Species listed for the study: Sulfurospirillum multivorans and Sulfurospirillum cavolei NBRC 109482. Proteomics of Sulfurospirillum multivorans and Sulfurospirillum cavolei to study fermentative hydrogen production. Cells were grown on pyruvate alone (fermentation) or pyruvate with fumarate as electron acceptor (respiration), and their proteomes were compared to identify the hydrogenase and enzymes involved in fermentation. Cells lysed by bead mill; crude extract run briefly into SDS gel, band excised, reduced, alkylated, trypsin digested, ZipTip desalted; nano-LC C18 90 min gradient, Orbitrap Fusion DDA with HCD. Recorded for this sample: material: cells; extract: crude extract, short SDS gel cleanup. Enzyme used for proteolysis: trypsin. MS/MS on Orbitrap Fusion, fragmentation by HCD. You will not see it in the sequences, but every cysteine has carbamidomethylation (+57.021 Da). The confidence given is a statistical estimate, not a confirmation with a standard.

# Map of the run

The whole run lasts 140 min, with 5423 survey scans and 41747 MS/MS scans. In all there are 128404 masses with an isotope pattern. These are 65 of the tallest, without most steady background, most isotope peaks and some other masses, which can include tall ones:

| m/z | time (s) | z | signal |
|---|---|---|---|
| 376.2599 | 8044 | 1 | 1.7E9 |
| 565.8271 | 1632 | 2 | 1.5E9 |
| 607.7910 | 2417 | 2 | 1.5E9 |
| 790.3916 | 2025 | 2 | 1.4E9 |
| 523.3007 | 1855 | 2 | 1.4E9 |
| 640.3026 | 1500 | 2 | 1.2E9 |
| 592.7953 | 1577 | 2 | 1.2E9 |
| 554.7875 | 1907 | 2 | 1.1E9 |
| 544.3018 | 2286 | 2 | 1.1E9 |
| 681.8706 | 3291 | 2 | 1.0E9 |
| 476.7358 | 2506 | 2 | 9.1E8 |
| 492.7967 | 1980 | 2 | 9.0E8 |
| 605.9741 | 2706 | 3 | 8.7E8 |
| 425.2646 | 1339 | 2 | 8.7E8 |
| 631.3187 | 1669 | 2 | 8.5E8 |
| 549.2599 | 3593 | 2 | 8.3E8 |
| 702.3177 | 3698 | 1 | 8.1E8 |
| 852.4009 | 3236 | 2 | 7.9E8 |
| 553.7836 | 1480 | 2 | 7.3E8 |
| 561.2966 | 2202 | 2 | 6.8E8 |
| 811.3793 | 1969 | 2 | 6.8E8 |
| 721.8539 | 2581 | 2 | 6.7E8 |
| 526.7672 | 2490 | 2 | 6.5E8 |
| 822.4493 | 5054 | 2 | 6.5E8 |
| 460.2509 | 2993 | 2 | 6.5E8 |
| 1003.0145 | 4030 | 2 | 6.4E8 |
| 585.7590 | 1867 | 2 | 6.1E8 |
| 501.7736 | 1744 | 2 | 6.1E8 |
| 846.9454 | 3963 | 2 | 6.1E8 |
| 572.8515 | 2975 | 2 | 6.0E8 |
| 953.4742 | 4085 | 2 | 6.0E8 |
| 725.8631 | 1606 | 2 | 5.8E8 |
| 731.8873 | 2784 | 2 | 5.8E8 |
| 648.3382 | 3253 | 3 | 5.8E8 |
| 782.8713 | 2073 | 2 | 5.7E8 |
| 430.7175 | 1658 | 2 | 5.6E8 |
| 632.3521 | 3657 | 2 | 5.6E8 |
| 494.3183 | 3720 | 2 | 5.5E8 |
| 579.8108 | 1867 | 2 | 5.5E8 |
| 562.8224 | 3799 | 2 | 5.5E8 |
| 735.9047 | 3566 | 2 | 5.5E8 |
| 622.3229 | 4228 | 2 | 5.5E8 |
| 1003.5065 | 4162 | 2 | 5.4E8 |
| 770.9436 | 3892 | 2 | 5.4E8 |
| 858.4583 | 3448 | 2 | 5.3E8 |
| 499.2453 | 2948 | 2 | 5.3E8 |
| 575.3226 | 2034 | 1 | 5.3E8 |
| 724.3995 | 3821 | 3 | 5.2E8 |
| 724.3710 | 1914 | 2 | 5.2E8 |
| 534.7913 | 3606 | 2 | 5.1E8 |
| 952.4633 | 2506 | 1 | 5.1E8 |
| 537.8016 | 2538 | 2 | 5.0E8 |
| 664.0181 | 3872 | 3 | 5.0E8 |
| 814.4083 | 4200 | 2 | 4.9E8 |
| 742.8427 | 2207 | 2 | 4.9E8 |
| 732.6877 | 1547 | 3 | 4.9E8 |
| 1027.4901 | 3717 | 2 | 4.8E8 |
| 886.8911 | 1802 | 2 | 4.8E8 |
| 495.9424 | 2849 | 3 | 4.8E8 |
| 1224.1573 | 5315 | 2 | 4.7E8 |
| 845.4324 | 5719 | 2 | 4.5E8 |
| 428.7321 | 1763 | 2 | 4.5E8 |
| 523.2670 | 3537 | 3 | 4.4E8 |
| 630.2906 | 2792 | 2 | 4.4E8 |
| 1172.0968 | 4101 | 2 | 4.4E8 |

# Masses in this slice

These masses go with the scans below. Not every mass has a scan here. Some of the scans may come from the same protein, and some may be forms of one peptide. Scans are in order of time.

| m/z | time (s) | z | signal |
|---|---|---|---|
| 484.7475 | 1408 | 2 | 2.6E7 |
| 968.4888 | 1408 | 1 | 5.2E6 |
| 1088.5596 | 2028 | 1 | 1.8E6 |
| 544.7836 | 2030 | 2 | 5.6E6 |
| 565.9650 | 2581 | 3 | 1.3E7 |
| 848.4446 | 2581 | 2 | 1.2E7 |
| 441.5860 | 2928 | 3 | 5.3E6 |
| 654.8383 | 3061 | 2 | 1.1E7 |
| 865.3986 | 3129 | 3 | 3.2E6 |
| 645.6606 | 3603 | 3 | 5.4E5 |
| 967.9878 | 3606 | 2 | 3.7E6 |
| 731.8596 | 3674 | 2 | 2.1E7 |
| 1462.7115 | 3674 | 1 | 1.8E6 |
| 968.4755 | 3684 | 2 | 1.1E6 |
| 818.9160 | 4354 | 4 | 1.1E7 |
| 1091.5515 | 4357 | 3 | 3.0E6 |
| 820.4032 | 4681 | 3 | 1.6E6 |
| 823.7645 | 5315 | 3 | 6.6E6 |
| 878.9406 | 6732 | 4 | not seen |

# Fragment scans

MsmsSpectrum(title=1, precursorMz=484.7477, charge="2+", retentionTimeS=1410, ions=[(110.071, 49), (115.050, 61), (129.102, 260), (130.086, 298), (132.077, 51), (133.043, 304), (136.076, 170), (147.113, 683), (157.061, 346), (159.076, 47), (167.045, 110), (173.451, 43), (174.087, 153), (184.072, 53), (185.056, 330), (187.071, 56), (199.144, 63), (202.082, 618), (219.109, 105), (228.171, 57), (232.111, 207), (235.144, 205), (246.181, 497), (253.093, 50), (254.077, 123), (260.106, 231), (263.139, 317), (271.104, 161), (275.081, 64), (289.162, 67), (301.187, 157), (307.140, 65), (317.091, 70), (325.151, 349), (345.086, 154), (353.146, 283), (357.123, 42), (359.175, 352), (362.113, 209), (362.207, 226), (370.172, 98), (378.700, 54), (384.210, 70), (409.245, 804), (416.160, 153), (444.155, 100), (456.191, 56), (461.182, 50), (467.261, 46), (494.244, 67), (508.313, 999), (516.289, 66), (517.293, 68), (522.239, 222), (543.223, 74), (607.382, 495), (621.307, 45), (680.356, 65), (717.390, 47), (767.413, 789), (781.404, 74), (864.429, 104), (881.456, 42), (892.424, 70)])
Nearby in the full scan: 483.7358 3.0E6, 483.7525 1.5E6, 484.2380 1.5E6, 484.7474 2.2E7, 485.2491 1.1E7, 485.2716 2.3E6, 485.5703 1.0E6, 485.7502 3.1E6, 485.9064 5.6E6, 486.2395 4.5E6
Identified fragments:
y(1)	147.113
y(2)	246.181
y(3)	409.245
y(4)	508.313
y(5)	607.382
y(6)	767.413
y(6)^2+	384.210
y(7)	881.456
b(2)	202.082
b(3)	362.113
b(4)	461.182
y(1)-H2O	129.102
y(1)-NH3	130.086
y(2)-H2O	228.171
y(7)-NH3	864.429
b(2)-H2O	184.072
b(2)-NH3	185.056
b(3)-NH3	345.086
b(4)-NH3	444.155
b(5)-NH3	543.223
a(2)	174.087
internal-VV	199.144
internal-CV-CO	232.111
internal-VY-CO	235.144
internal-CV	260.106
internal-VY	263.139
internal-NC	275.081
internal-CVV	359.175
internal-VVY	362.207
internal-CVVY	522.239
Imm-C(cam)	133.043
Imm-Y	136.076
Best match: SNCVVYVK
P(correct): 0.99
Also possible: none close

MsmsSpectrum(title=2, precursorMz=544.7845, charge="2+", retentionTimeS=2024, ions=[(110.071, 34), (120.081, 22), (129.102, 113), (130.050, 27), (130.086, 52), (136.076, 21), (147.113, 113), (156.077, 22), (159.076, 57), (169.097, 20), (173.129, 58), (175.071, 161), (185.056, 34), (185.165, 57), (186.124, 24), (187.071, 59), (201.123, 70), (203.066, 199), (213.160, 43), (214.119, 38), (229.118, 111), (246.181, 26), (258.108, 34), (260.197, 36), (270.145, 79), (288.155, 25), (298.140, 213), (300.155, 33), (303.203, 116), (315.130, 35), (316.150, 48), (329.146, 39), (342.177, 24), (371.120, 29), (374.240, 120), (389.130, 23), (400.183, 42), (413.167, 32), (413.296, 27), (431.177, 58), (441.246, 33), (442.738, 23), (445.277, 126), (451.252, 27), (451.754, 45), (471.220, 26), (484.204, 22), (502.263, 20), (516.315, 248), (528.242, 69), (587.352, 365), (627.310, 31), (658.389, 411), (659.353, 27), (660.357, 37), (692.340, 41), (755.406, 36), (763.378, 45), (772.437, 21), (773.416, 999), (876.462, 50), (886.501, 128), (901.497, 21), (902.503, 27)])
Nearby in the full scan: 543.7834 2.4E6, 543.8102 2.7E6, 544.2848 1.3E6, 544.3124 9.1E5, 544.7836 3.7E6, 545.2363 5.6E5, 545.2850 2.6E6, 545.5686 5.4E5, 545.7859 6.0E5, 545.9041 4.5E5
Identified fragments:
y(1)	147.113
y(2)	246.181
y(3)	303.203
y(4)	374.240
y(5)	445.277
y(6)	516.315
y(7)	587.352
y(8)	658.389
y(9)	773.416
y(10)	886.501
b(2)	203.066
b(3)	316.150
b(4)	431.177
y(1)-H2O	129.102
y(1)-NH3	130.086
y(9)-H2O	755.406
b(2)-H2O	185.056
b(3)-H2O	298.140
b(4)-H2O	413.167
b(5)-H2O	484.204
a(2)	175.071
a(3)	288.155
internal-DA-CO	159.076
internal-SI-CO	173.129
internal-DA	187.071
internal-SI	201.123
internal-AAA	214.119
internal-ID	229.118
internal-DAA	258.108
internal-IDA	300.155
internal-DAAA	329.146
Best match: DSIDAAAAAGVK
P(correct): 0.99
Also possible: none close

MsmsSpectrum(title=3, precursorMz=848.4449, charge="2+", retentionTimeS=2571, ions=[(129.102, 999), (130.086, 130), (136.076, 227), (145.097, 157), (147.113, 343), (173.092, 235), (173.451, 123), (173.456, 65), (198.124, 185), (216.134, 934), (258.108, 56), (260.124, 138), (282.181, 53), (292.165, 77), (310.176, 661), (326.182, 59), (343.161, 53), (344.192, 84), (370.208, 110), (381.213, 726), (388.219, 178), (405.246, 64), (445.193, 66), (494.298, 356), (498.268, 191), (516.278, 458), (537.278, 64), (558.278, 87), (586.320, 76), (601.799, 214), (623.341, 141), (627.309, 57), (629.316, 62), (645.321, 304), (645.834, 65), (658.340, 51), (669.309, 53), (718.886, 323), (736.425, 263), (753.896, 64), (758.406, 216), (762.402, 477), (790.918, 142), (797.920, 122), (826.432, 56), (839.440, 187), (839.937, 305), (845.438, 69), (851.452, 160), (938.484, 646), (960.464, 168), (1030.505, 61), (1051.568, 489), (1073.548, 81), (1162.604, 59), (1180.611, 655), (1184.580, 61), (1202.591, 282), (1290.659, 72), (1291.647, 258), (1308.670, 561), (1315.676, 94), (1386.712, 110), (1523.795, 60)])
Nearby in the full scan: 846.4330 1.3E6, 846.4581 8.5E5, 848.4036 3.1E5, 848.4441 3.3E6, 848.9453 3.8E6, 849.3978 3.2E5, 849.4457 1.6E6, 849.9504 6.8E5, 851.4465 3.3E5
Identified fragments:
y(1)	147.113
y(2)	310.176
y(3)	381.213
y(4)	494.298
y(5)	623.341
y(6)	736.425
y(7)	851.452
y(8)	938.484
y(9)	1051.568
y(10)	1180.611
y(11)	1308.670
y(12)^2+	718.886
y(13)	1523.795
y(13)^2+	762.402
y(14)^2+	797.920
b(2)	173.092
b(3)	260.124
b(4)	388.219
b(5)	516.278
b(6)	645.321
b(7)	758.406
b(8)	845.438
b(9)	960.464
b(10)	1073.548
b(10)^2+	537.278
b(11)	1202.591
b(11)^2+	601.799
b(12)	1315.676
b(12)^2+	658.340
b(13)	1386.712
y(1)-H2O	129.102
y(1)-NH3	130.086
y(2)-H2O	292.165
y(10)-H2O	1162.604
y(11)-H2O	1290.659
y(11)-NH3	1291.647
y(11)-H2O^2+	645.834
b(4)-H2O	370.208
b(5)-H2O	498.268
b(6)-H2O	627.309
b(11)-H2O	1184.580
a(2)	145.097
p-H2O^2+	839.440
p-NH3^2+	839.937
internal-SK-H2O	198.124
internal-SK	216.134
internal-QE	258.108
internal-SKQ-H2O	326.182
internal-SKQ	344.192
internal-ELSD	445.193
Imm-Y	136.076
Best match: TASKQELSDLEIAYK
P(correct): 0.99
Also possible: none close

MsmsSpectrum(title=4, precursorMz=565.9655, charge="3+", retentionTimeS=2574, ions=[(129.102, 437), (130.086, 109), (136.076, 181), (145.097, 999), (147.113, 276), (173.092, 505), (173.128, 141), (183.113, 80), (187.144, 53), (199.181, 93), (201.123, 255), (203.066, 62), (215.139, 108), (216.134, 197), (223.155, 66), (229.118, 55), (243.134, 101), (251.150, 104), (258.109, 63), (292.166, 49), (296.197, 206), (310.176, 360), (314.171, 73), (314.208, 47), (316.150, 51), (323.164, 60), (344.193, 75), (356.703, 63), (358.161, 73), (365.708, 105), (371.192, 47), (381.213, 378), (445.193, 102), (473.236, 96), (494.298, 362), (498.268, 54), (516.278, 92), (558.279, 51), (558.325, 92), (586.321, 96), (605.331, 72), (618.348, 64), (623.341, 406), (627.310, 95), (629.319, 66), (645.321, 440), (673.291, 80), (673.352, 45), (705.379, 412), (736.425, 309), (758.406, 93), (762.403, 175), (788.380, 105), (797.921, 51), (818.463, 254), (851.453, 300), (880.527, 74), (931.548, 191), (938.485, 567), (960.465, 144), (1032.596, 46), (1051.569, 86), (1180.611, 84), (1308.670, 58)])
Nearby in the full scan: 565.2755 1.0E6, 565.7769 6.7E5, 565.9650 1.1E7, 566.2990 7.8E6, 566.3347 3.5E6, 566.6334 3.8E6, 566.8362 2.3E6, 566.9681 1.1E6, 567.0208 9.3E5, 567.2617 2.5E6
Same neutral mass as scan 3, in a different charge state and at about the same time. Recurring here: scan 3's y(6), y(7), y(8), y(9), y(10), y(11), y(13)^2+ and y(14)^2+.
Identified fragments:
y(1)	147.113
y(2)	310.176
y(3)	381.213
y(4)	494.298
y(5)	623.341
y(6)	736.425
y(7)	851.453
y(8)	938.485
y(9)	1051.569
y(10)	1180.611
y(11)	1308.670
y(13)^2+	762.403
y(14)^2+	797.921
b(2)	173.092
b(5)	516.278
b(6)	645.321
b(6)^2+	323.164
b(7)	758.406
b(9)	960.465
y(1)-H2O	129.102
y(1)-NH3	130.086
y(2)-H2O	292.166
y(5)-H2O	605.331
b(4)-NH3	371.192
b(5)-H2O	498.268
b(6)-H2O	627.310
a(2)	145.097
internal-SD	203.066
internal-EL-CO	215.139
internal-SK	216.134
internal-DL	229.118
internal-EL	243.134
internal-QE	258.109
internal-EIA	314.171
internal-LSD	316.150
internal-SKQ	344.193
internal-DLE	358.161
internal-ELSD	445.193
internal-SKQE	473.236
Imm-Y	136.076
Best match: TASKQELSDLEIAYK
P(correct): 0.99
Also possible: none close
Apparently also in the isolation window: VTLISSAEIAK, 2+, precursor 566.33. Ions: b(2) 201.123, b(3) 314.208, y(6) 618.348, y(7) 705.379, y(8) 818.463, y(9) 931.548, y(10) 1032.596

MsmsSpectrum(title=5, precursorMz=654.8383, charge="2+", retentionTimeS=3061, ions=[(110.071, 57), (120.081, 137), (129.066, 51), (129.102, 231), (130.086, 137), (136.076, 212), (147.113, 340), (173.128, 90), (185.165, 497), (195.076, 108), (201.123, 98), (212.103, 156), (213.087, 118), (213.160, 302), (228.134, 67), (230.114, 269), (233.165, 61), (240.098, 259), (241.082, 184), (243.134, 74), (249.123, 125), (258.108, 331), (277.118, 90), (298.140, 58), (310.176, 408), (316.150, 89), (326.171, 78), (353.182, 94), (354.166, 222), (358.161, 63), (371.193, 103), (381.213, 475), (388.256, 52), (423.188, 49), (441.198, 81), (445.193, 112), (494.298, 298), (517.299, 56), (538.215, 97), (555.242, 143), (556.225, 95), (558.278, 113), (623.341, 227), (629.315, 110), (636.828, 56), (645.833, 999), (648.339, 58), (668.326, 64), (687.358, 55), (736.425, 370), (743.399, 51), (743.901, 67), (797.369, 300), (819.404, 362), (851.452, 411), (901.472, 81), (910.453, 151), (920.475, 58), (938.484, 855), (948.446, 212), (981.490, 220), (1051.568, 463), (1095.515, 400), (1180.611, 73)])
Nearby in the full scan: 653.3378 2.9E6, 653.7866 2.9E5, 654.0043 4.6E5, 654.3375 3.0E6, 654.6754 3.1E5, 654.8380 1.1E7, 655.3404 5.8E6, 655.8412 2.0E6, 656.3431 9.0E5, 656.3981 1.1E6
Compared with scan 4, the neutral mass is about 387.21 Da lighter. Shared peaks include that scan's y(3), y(4), y(5), y(6), y(7), y(8), y(9) and y(10). Shifted by that mass: scan 4's b(6) to 258.108 (b(2) here), b(7) to 371.193 (b(3) here).
Identified fragments:
y(1)	147.113
y(2)	310.176
y(3)	381.213
y(4)	494.298
y(5)	623.341
y(6)	736.425
y(7)	851.452
y(8)	938.484
y(9)	1051.568
y(10)	1180.611
b(2)	258.108
b(3)	371.193
y(1)-H2O	129.102
y(1)-NH3	130.086
y(8)-H2O	920.475
b(2)-H2O	240.098
b(2)-NH3	241.082
b(3)-H2O	353.182
b(3)-NH3	354.166
b(4)-NH3	441.198
b(5)-H2O	555.242
b(5)-NH3	556.225
b(6)-H2O	668.326
b(7)-H2O	797.369
b(8)-H2O	910.453
b(9)-H2O	981.490
a(2)	230.114
p-H2O^2+	645.833
internal-LS-CO	173.128
internal-LS	201.123
internal-EL	243.134
internal-LSD-H2O	298.140
internal-LSD	316.150
internal-DLE	358.161
internal-ELSD	445.193
Imm-Y	136.076
Best match: QELSDLEIAYK
P(correct): 0.99
Also possible: none close

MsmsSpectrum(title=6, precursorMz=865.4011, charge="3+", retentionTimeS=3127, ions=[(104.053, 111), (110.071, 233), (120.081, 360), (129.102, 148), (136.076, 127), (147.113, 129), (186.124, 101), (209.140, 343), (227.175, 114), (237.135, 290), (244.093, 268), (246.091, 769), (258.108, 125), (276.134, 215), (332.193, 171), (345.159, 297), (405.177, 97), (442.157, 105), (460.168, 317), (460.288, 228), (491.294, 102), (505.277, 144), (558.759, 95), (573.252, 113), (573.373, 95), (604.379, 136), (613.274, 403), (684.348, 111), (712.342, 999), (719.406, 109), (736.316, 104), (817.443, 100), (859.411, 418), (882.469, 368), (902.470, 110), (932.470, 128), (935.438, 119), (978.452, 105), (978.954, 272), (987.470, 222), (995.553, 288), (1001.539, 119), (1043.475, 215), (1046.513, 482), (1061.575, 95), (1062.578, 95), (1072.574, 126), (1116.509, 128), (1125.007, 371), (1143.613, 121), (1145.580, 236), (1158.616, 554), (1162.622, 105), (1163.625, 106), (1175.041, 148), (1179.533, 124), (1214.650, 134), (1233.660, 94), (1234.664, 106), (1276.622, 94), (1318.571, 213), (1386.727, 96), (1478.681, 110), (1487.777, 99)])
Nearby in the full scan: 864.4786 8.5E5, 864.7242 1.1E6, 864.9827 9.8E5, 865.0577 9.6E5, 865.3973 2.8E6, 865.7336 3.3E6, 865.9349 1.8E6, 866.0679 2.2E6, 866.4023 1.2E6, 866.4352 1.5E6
Identified fragments:
y(1)	147.113
y(3)	332.193
y(4)	460.288
y(5)	573.373
y(7)	817.443
y(8)	932.470
y(9)	1046.513
y(10)	1145.580
y(11)	1276.622
y(13)	1478.681
y(21)^2+	1179.533
b(2)	237.135
b(6)	613.274
b(7)	712.342
b(8)	859.411
b(9)	987.470
b(10)	1116.509
b(10)^2+	558.759
b(12)	1318.571
y(1)-H2O	129.102
a(2)	209.140
a(7)	684.348
internal-QE	258.108
internal-FQ	276.134
internal-MVN	345.159
internal-FQE	405.177
internal-QESD	460.168
Imm-M	104.053
Imm-H	110.071
Imm-F	120.081
Best match: HVDGGFVFQESDMVNDDEIKNAK
P(correct): 0.99
Also possible: none close
Apparently also in the isolation window: GSASDVAAAVESAQIAQR, 2+, precursor 865.94. Ions: y(8) 902.470, y(9) 1001.539, y(10) 1072.574, y(11) 1143.613, y(12) 1214.650

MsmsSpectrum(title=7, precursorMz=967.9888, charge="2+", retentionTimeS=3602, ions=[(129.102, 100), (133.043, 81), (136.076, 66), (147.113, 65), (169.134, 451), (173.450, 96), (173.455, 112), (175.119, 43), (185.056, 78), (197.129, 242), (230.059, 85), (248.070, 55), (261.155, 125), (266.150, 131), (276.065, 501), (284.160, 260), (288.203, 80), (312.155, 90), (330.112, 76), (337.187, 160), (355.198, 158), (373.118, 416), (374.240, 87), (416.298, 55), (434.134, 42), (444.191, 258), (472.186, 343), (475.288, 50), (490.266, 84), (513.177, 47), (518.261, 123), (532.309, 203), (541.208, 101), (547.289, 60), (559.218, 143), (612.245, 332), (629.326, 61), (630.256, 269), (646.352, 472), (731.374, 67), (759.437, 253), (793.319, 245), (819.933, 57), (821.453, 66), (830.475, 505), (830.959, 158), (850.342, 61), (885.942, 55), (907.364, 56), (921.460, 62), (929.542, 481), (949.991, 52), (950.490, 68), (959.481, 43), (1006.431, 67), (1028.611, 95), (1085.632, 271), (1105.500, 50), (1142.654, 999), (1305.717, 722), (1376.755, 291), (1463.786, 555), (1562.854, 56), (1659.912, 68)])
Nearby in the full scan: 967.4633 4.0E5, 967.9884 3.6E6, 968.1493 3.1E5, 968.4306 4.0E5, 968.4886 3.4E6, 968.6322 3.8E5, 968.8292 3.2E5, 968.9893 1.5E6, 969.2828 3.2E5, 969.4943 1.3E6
Identified fragments:
y(1)	147.113
y(2)	261.155
y(3)	374.240
y(4)	475.288
y(5)	532.309
y(6)	646.352
y(7)	759.437
y(8)	830.475
y(9)	929.542
y(10)	1028.611
y(11)	1085.632
y(12)	1142.654
y(13)	1305.717
y(14)	1376.755
y(15)	1463.786
y(16)	1562.854
y(17)	1659.912
b(2)	276.065
b(3)	373.118
b(4)	472.186
b(5)	559.218
b(6)	630.256
b(7)	793.319
b(8)	850.342
b(9)	907.364
b(10)	1006.431
b(11)	1105.500
y(1)-H2O	129.102
y(6)-NH3	629.326
y(17)-H2O^2+	821.453
b(5)-H2O	541.208
b(6)-H2O	612.245
a(1)	133.043
a(2)	248.070
a(4)	444.191
p-NH3^2+	959.481
internal-PV-CO	169.134
internal-PV	197.129
internal-PVS-H2O	266.150
internal-PVS	284.160
internal-DPV	312.155
internal-PVSA	355.198
internal-PVSAY	518.261
Imm-Y	136.076
Best match: CDPVSAYGGVVAINGTLNK
P(correct): 0.99
Also possible: none close

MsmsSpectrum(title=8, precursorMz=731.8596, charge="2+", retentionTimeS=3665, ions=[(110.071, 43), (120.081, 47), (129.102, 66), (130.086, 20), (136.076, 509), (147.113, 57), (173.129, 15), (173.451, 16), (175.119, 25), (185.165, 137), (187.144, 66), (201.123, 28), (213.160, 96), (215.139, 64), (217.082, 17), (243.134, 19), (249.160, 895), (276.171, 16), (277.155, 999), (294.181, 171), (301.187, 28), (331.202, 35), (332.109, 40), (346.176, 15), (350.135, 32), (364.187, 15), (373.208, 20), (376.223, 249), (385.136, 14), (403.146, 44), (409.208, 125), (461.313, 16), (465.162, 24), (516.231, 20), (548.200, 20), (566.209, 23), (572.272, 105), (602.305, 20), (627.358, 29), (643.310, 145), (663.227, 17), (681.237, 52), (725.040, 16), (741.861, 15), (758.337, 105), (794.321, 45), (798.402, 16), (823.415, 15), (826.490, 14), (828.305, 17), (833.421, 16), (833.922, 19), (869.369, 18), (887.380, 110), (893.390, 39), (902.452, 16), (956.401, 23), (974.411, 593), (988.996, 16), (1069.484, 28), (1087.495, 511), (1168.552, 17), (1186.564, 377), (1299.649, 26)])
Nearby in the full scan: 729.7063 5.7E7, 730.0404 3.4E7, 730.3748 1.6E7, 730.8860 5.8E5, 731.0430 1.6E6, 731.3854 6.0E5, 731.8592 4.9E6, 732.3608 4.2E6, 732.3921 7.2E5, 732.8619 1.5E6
Identified fragments:
y(1)	147.113
y(2)	294.181
y(3)	409.208
y(4)	572.272
y(5)	643.310
y(6)	758.337
y(7)	887.380
y(8)	974.411
y(9)	1087.495
y(10)	1186.564
y(11)	1299.649
b(2)	277.155
b(3)	376.223
y(1)-H2O	129.102
y(1)-NH3	130.086
y(2)-H2O	276.171
y(7)-H2O	869.369
y(8)-H2O	956.401
y(9)-H2O	1069.484
y(10)-H2O	1168.552
a(2)	249.160
internal-LS-CO	173.129
internal-LV-CO	185.165
internal-LS	201.123
internal-LV	213.160
internal-SE	217.082
internal-SED	332.109
internal-DAY	350.135
internal-SEDA	403.146
internal-DAYD	465.162
Imm-F	120.081
Imm-Y	136.076
Best match: YLVLSEDAYDFK
P(correct): 0.99
Also possible: none close

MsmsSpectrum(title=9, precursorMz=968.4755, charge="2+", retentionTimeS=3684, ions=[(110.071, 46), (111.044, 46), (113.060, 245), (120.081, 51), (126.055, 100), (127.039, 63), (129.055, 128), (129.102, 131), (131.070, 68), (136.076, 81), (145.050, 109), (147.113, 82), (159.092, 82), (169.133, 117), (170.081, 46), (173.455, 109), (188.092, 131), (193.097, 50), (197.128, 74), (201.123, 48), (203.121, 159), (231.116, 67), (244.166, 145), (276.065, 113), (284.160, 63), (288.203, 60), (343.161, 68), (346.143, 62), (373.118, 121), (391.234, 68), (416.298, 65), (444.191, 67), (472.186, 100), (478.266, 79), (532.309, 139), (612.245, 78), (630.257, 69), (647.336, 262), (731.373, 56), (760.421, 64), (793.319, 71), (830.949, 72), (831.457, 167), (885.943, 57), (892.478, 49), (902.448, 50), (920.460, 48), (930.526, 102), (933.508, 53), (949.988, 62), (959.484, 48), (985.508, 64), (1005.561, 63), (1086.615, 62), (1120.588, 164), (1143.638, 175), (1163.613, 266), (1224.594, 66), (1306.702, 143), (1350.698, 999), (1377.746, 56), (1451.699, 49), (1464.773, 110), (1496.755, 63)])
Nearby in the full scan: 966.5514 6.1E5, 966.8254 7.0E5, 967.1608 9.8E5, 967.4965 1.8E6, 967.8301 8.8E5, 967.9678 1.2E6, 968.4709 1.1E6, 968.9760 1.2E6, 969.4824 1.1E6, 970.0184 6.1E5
Compared with scan 7, this peptide measures about 0.97 Da heavier. The peaks in common include scan 7's b(2), b(3), b(4), b(6), b(7), y(1) and y(5). Moved by the same mass: scan 7's y(6) to 647.336, y(7) to 760.421, y(8) to 831.457, y(9) to 930.526, y(11) to 1086.615.
Identified fragments:
y(1)	147.113
y(5)	532.309
y(6)	647.336
y(7)	760.421
y(8)	831.457
y(9)	930.526
y(11)	1086.615
y(12)	1143.638
y(13)	1306.702
y(14)	1377.746
y(15)	1464.773
y(17)^2+	830.949
b(2)	276.065
b(3)	373.118
b(4)	472.186
b(6)	630.257
b(7)	793.319
y(1)-H2O	129.102
b(6)-H2O	612.245
a(4)	444.191
internal-PVS	284.160
Imm-Y	136.076
Best match: CDPVSAYGGVVAIN[Deamidated]GTLNK
P(correct): 0.98
Also possible: none close

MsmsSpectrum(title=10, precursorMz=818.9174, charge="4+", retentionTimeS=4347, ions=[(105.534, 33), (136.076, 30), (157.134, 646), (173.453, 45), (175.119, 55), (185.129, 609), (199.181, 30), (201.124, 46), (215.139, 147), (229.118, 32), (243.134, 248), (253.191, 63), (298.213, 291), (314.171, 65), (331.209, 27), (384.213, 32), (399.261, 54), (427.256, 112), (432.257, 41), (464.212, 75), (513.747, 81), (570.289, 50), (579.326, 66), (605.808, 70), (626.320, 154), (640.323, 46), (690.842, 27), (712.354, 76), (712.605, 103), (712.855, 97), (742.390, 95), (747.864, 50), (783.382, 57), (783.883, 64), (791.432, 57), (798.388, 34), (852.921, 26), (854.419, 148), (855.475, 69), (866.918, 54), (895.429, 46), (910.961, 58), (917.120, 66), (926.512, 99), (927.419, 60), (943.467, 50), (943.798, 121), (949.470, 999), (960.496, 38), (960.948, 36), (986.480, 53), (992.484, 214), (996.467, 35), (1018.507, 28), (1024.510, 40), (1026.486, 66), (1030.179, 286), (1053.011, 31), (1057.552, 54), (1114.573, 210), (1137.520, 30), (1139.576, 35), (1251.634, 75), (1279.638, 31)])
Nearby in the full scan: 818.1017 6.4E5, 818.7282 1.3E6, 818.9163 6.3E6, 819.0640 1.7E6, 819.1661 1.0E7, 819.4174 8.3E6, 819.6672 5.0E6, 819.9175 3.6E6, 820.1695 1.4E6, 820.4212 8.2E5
Identified fragments:
y(1)	175.119
y(3)	331.209
y(4)	432.257
y(5)	579.326
y(6)	742.390
y(7)	855.475
y(8)	926.512
y(9)	1057.552
y(10)	1114.573
y(11)	1251.634
y(11)^2+	626.320
y(12)^2+	690.842
y(13)^2+	747.864
y(14)^2+	783.382
y(16)^2+	854.419
y(17)^2+	910.961
y(18)^2+	960.496
y(26)^3+	917.120
y(27)^3+	949.470
y(28)^3+	992.484
y(29)^3+	1030.179
b(2)	185.129
b(3)	298.213
b(4)	427.256
a(2)	157.134
a(4)	399.261
internal-SI	201.124
internal-IE-CO	215.139
internal-IE	243.134
Imm-Y	136.076
y(14)^2+ isotope	783.883
Best match: AIIEPGGSIRDEDVIAAANEHGMALYFTGVR
P(correct): 0.99
Also possible: none close

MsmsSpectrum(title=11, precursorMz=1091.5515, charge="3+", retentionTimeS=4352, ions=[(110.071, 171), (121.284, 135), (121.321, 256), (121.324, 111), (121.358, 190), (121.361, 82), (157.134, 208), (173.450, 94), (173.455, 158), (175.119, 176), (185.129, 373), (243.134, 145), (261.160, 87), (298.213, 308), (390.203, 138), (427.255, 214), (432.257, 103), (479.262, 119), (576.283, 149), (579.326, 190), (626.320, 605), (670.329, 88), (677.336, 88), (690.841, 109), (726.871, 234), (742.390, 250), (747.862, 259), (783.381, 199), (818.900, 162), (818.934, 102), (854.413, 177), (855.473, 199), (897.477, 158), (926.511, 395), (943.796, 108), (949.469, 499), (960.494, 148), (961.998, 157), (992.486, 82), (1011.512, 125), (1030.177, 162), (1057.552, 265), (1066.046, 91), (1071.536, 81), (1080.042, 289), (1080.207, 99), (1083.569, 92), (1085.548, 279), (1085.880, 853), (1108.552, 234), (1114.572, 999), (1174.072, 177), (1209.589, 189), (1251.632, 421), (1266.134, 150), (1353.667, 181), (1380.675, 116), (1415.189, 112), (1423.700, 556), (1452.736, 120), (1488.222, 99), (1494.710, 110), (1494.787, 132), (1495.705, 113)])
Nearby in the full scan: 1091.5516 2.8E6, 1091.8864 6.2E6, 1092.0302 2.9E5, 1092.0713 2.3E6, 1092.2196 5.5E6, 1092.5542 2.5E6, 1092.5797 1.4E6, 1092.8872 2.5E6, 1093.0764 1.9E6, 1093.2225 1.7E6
Same neutral mass as scan 10, in a different charge state and at about the same time. Shared peaks include scan 10's y(11)^2+, y(12)^2+, y(13)^2+, y(14)^2+, y(16)^2+, y(18)^2+, y(28)^3+ and y(29)^3+.
Identified fragments:
y(1)	175.119
y(4)	432.257
y(5)	579.326
y(6)	742.390
y(7)	855.473
y(8)	926.511
y(9)	1057.552
y(10)	1114.572
y(11)	1251.632
y(11)^2+	626.320
y(12)	1380.675
y(12)^2+	690.841
y(13)	1494.710
y(13)^2+	747.862
y(14)^2+	783.381
y(15)^2+	818.900
y(16)^2+	854.413
y(18)^2+	960.494
y(27)^2+	1423.700
y(28)^2+	1488.222
y(28)^3+	992.486
y(29)^3+	1030.177
b(2)	185.129
b(3)	298.213
b(4)	427.255
b(13)	1353.667
b(13)^2+	677.336
b(14)	1452.736
b(14)^2+	726.871
b(16)^2+	818.934
b(20)^2+	1011.512
b(21)^2+	1080.042
b(22)^2+	1108.552
b(23)^2+	1174.072
b(24)^2+	1209.589
b(25)^2+	1266.134
y(27)-NH3^2+	1415.189
b(21)-NH3^2+	1071.536
a(2)	157.134
p-H2O^3+	1085.548
p-NH3^3+	1085.880
internal-IE	243.134
Imm-H	110.071
y(13) isotope	1495.705
Best match: AIIEPGGSIRDEDVIAAANEHGMALYFTGVR
P(correct): 0.99
Also possible: none close
Apparently also in the isolation window: FIEWITTDKVQTEIANFK, 2+, precursor 1092.07. Ions: b(2) 261.160, b(3) 390.203, y(4) 479.262, b(4) 576.283, y(13) 1494.787

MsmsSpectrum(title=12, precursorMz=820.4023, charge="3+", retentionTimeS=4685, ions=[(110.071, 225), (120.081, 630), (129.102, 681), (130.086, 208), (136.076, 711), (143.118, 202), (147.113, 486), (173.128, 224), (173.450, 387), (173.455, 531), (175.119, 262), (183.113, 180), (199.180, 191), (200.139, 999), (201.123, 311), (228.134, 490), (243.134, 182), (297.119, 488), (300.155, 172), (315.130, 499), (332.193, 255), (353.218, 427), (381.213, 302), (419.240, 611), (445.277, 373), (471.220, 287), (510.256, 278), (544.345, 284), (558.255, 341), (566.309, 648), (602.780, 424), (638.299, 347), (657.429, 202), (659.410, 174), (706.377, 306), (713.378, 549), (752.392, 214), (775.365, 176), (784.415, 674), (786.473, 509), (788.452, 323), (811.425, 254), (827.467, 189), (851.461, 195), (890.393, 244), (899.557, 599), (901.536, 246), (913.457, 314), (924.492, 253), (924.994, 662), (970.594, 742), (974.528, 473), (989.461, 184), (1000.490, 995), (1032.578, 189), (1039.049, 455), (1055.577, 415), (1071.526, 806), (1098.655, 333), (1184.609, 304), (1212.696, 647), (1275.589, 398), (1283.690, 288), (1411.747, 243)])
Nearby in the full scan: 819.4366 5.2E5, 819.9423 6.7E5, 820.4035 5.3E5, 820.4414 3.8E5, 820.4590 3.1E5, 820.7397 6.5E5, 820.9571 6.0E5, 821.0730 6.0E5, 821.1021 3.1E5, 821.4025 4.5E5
Identified fragments:
y(1)	175.119
y(3)	419.240
y(4)	566.309
y(5)	713.378
y(6)	784.415
y(7)	913.457
y(8)	1000.490
y(9)	1071.526
y(10)	1184.609
b(2)	200.139
b(7)	775.365
b(8)	890.393
b(9)	989.461
b(12)^2+	602.780
b(13)	1275.589
b(13)^2+	638.299
b(2)-NH3	183.113
b(11)-H2O^2+	558.255
Imm-F	120.081
Best match: KAEEM[Oxidation]GIDVSGAALASEAFFPFR
P(correct): 0.99
Also possible: none close
Apparently also in the isolation window: ISYDEMLELASLGAK, 2+, precursor 820.42. Ions: y(1) 147.113, b(2) 201.123, y(7) 659.410, y(8) 788.452, y(9) 901.536, y(10) 1032.578

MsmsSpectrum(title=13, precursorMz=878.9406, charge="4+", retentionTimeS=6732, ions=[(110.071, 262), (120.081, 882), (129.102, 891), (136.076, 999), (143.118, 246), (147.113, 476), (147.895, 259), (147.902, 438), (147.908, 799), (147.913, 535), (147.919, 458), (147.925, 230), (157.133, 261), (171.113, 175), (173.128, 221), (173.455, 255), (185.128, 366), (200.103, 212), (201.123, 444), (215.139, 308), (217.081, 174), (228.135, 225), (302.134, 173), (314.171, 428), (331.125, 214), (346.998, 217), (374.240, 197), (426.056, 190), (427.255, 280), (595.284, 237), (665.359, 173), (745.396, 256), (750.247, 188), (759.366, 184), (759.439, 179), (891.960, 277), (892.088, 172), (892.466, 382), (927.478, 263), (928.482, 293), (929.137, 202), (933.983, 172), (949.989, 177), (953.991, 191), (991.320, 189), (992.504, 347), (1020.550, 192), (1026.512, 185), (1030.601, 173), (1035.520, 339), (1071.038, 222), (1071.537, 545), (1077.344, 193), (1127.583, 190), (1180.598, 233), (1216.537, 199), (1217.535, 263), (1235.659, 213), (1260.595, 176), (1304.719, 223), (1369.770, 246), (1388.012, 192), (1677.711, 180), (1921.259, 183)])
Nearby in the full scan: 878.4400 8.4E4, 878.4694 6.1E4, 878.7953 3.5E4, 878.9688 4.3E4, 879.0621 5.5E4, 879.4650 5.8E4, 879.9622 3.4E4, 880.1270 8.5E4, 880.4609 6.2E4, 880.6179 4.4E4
Identified fragments:
y(1)	147.113
y(4)	374.240
y(17)^2+	891.960
y(18)^2+	927.478
y(20)^2+	1035.520
y(21)^2+	1071.038
y(22)^2+	1127.583
b(7)	759.366
y(1)-H2O	129.102
y(12)-NH3	1071.537
y(20)-H2O^2+	1026.512
Imm-F	120.081
y(17)^2+ isotope	892.466
Best match: KAEEMGIDVSGAALASEAFFPFRDSIDAAAAAGVK
P(correct): 0.60
Also possible: something else (confidence 0.40)

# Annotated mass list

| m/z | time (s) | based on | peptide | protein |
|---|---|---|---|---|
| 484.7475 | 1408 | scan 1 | SNCVVYVK | purH |
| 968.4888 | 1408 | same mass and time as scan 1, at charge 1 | SNCVVYVK | purH |
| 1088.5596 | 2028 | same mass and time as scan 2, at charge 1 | DSIDAAAAAGVK | purH |
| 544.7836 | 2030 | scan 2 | DSIDAAAAAGVK | purH |
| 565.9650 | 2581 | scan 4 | TASKQELSDLEIAYK | purH |
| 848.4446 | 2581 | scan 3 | TASKQELSDLEIAYK | purH |
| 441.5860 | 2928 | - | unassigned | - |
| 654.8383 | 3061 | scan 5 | QELSDLEIAYK | purH |
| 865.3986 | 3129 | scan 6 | HVDGGFVFQESDMVNDDEIKNAK | purH |
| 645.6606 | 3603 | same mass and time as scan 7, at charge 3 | CDPVSAYGGVVAINGTLNK | purH |
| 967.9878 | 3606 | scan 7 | CDPVSAYGGVVAINGTLNK | purH |
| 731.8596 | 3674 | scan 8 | YLVLSEDAYDFK | purH |
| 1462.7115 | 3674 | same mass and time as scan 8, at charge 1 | YLVLSEDAYDFK | purH |
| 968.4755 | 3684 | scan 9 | CDPVSAYGGVVAIN[Deamidated]GTLNK | purH |
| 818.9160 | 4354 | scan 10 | AIIEPGGSIRDEDVIAAANEHGMALYFTGVR | purH |
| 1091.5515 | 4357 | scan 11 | AIIEPGGSIRDEDVIAAANEHGMALYFTGVR | purH |
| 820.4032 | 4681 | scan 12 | KAEEM[Oxidation]GIDVSGAALASEAFFPFR | purH |
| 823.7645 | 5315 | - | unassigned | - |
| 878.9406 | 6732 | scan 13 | KAEEMGIDVSGAALASEAFFPFRDSIDAAAAAGVK (uncertain) | purH, if the peptide is right |

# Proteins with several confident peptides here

- Scans 1, 2, 3, 4, 5, 6, 7, 8, 9, 10, 11 and 12: 9 peptides of Bifunctional purine biosynthesis protein PurH (purH, A0AA86AM24). These scans cover residues 289-307, 349-383, 389-403, 410-417 and 441-506 of its 510 residues. Scan 13 may belong here too.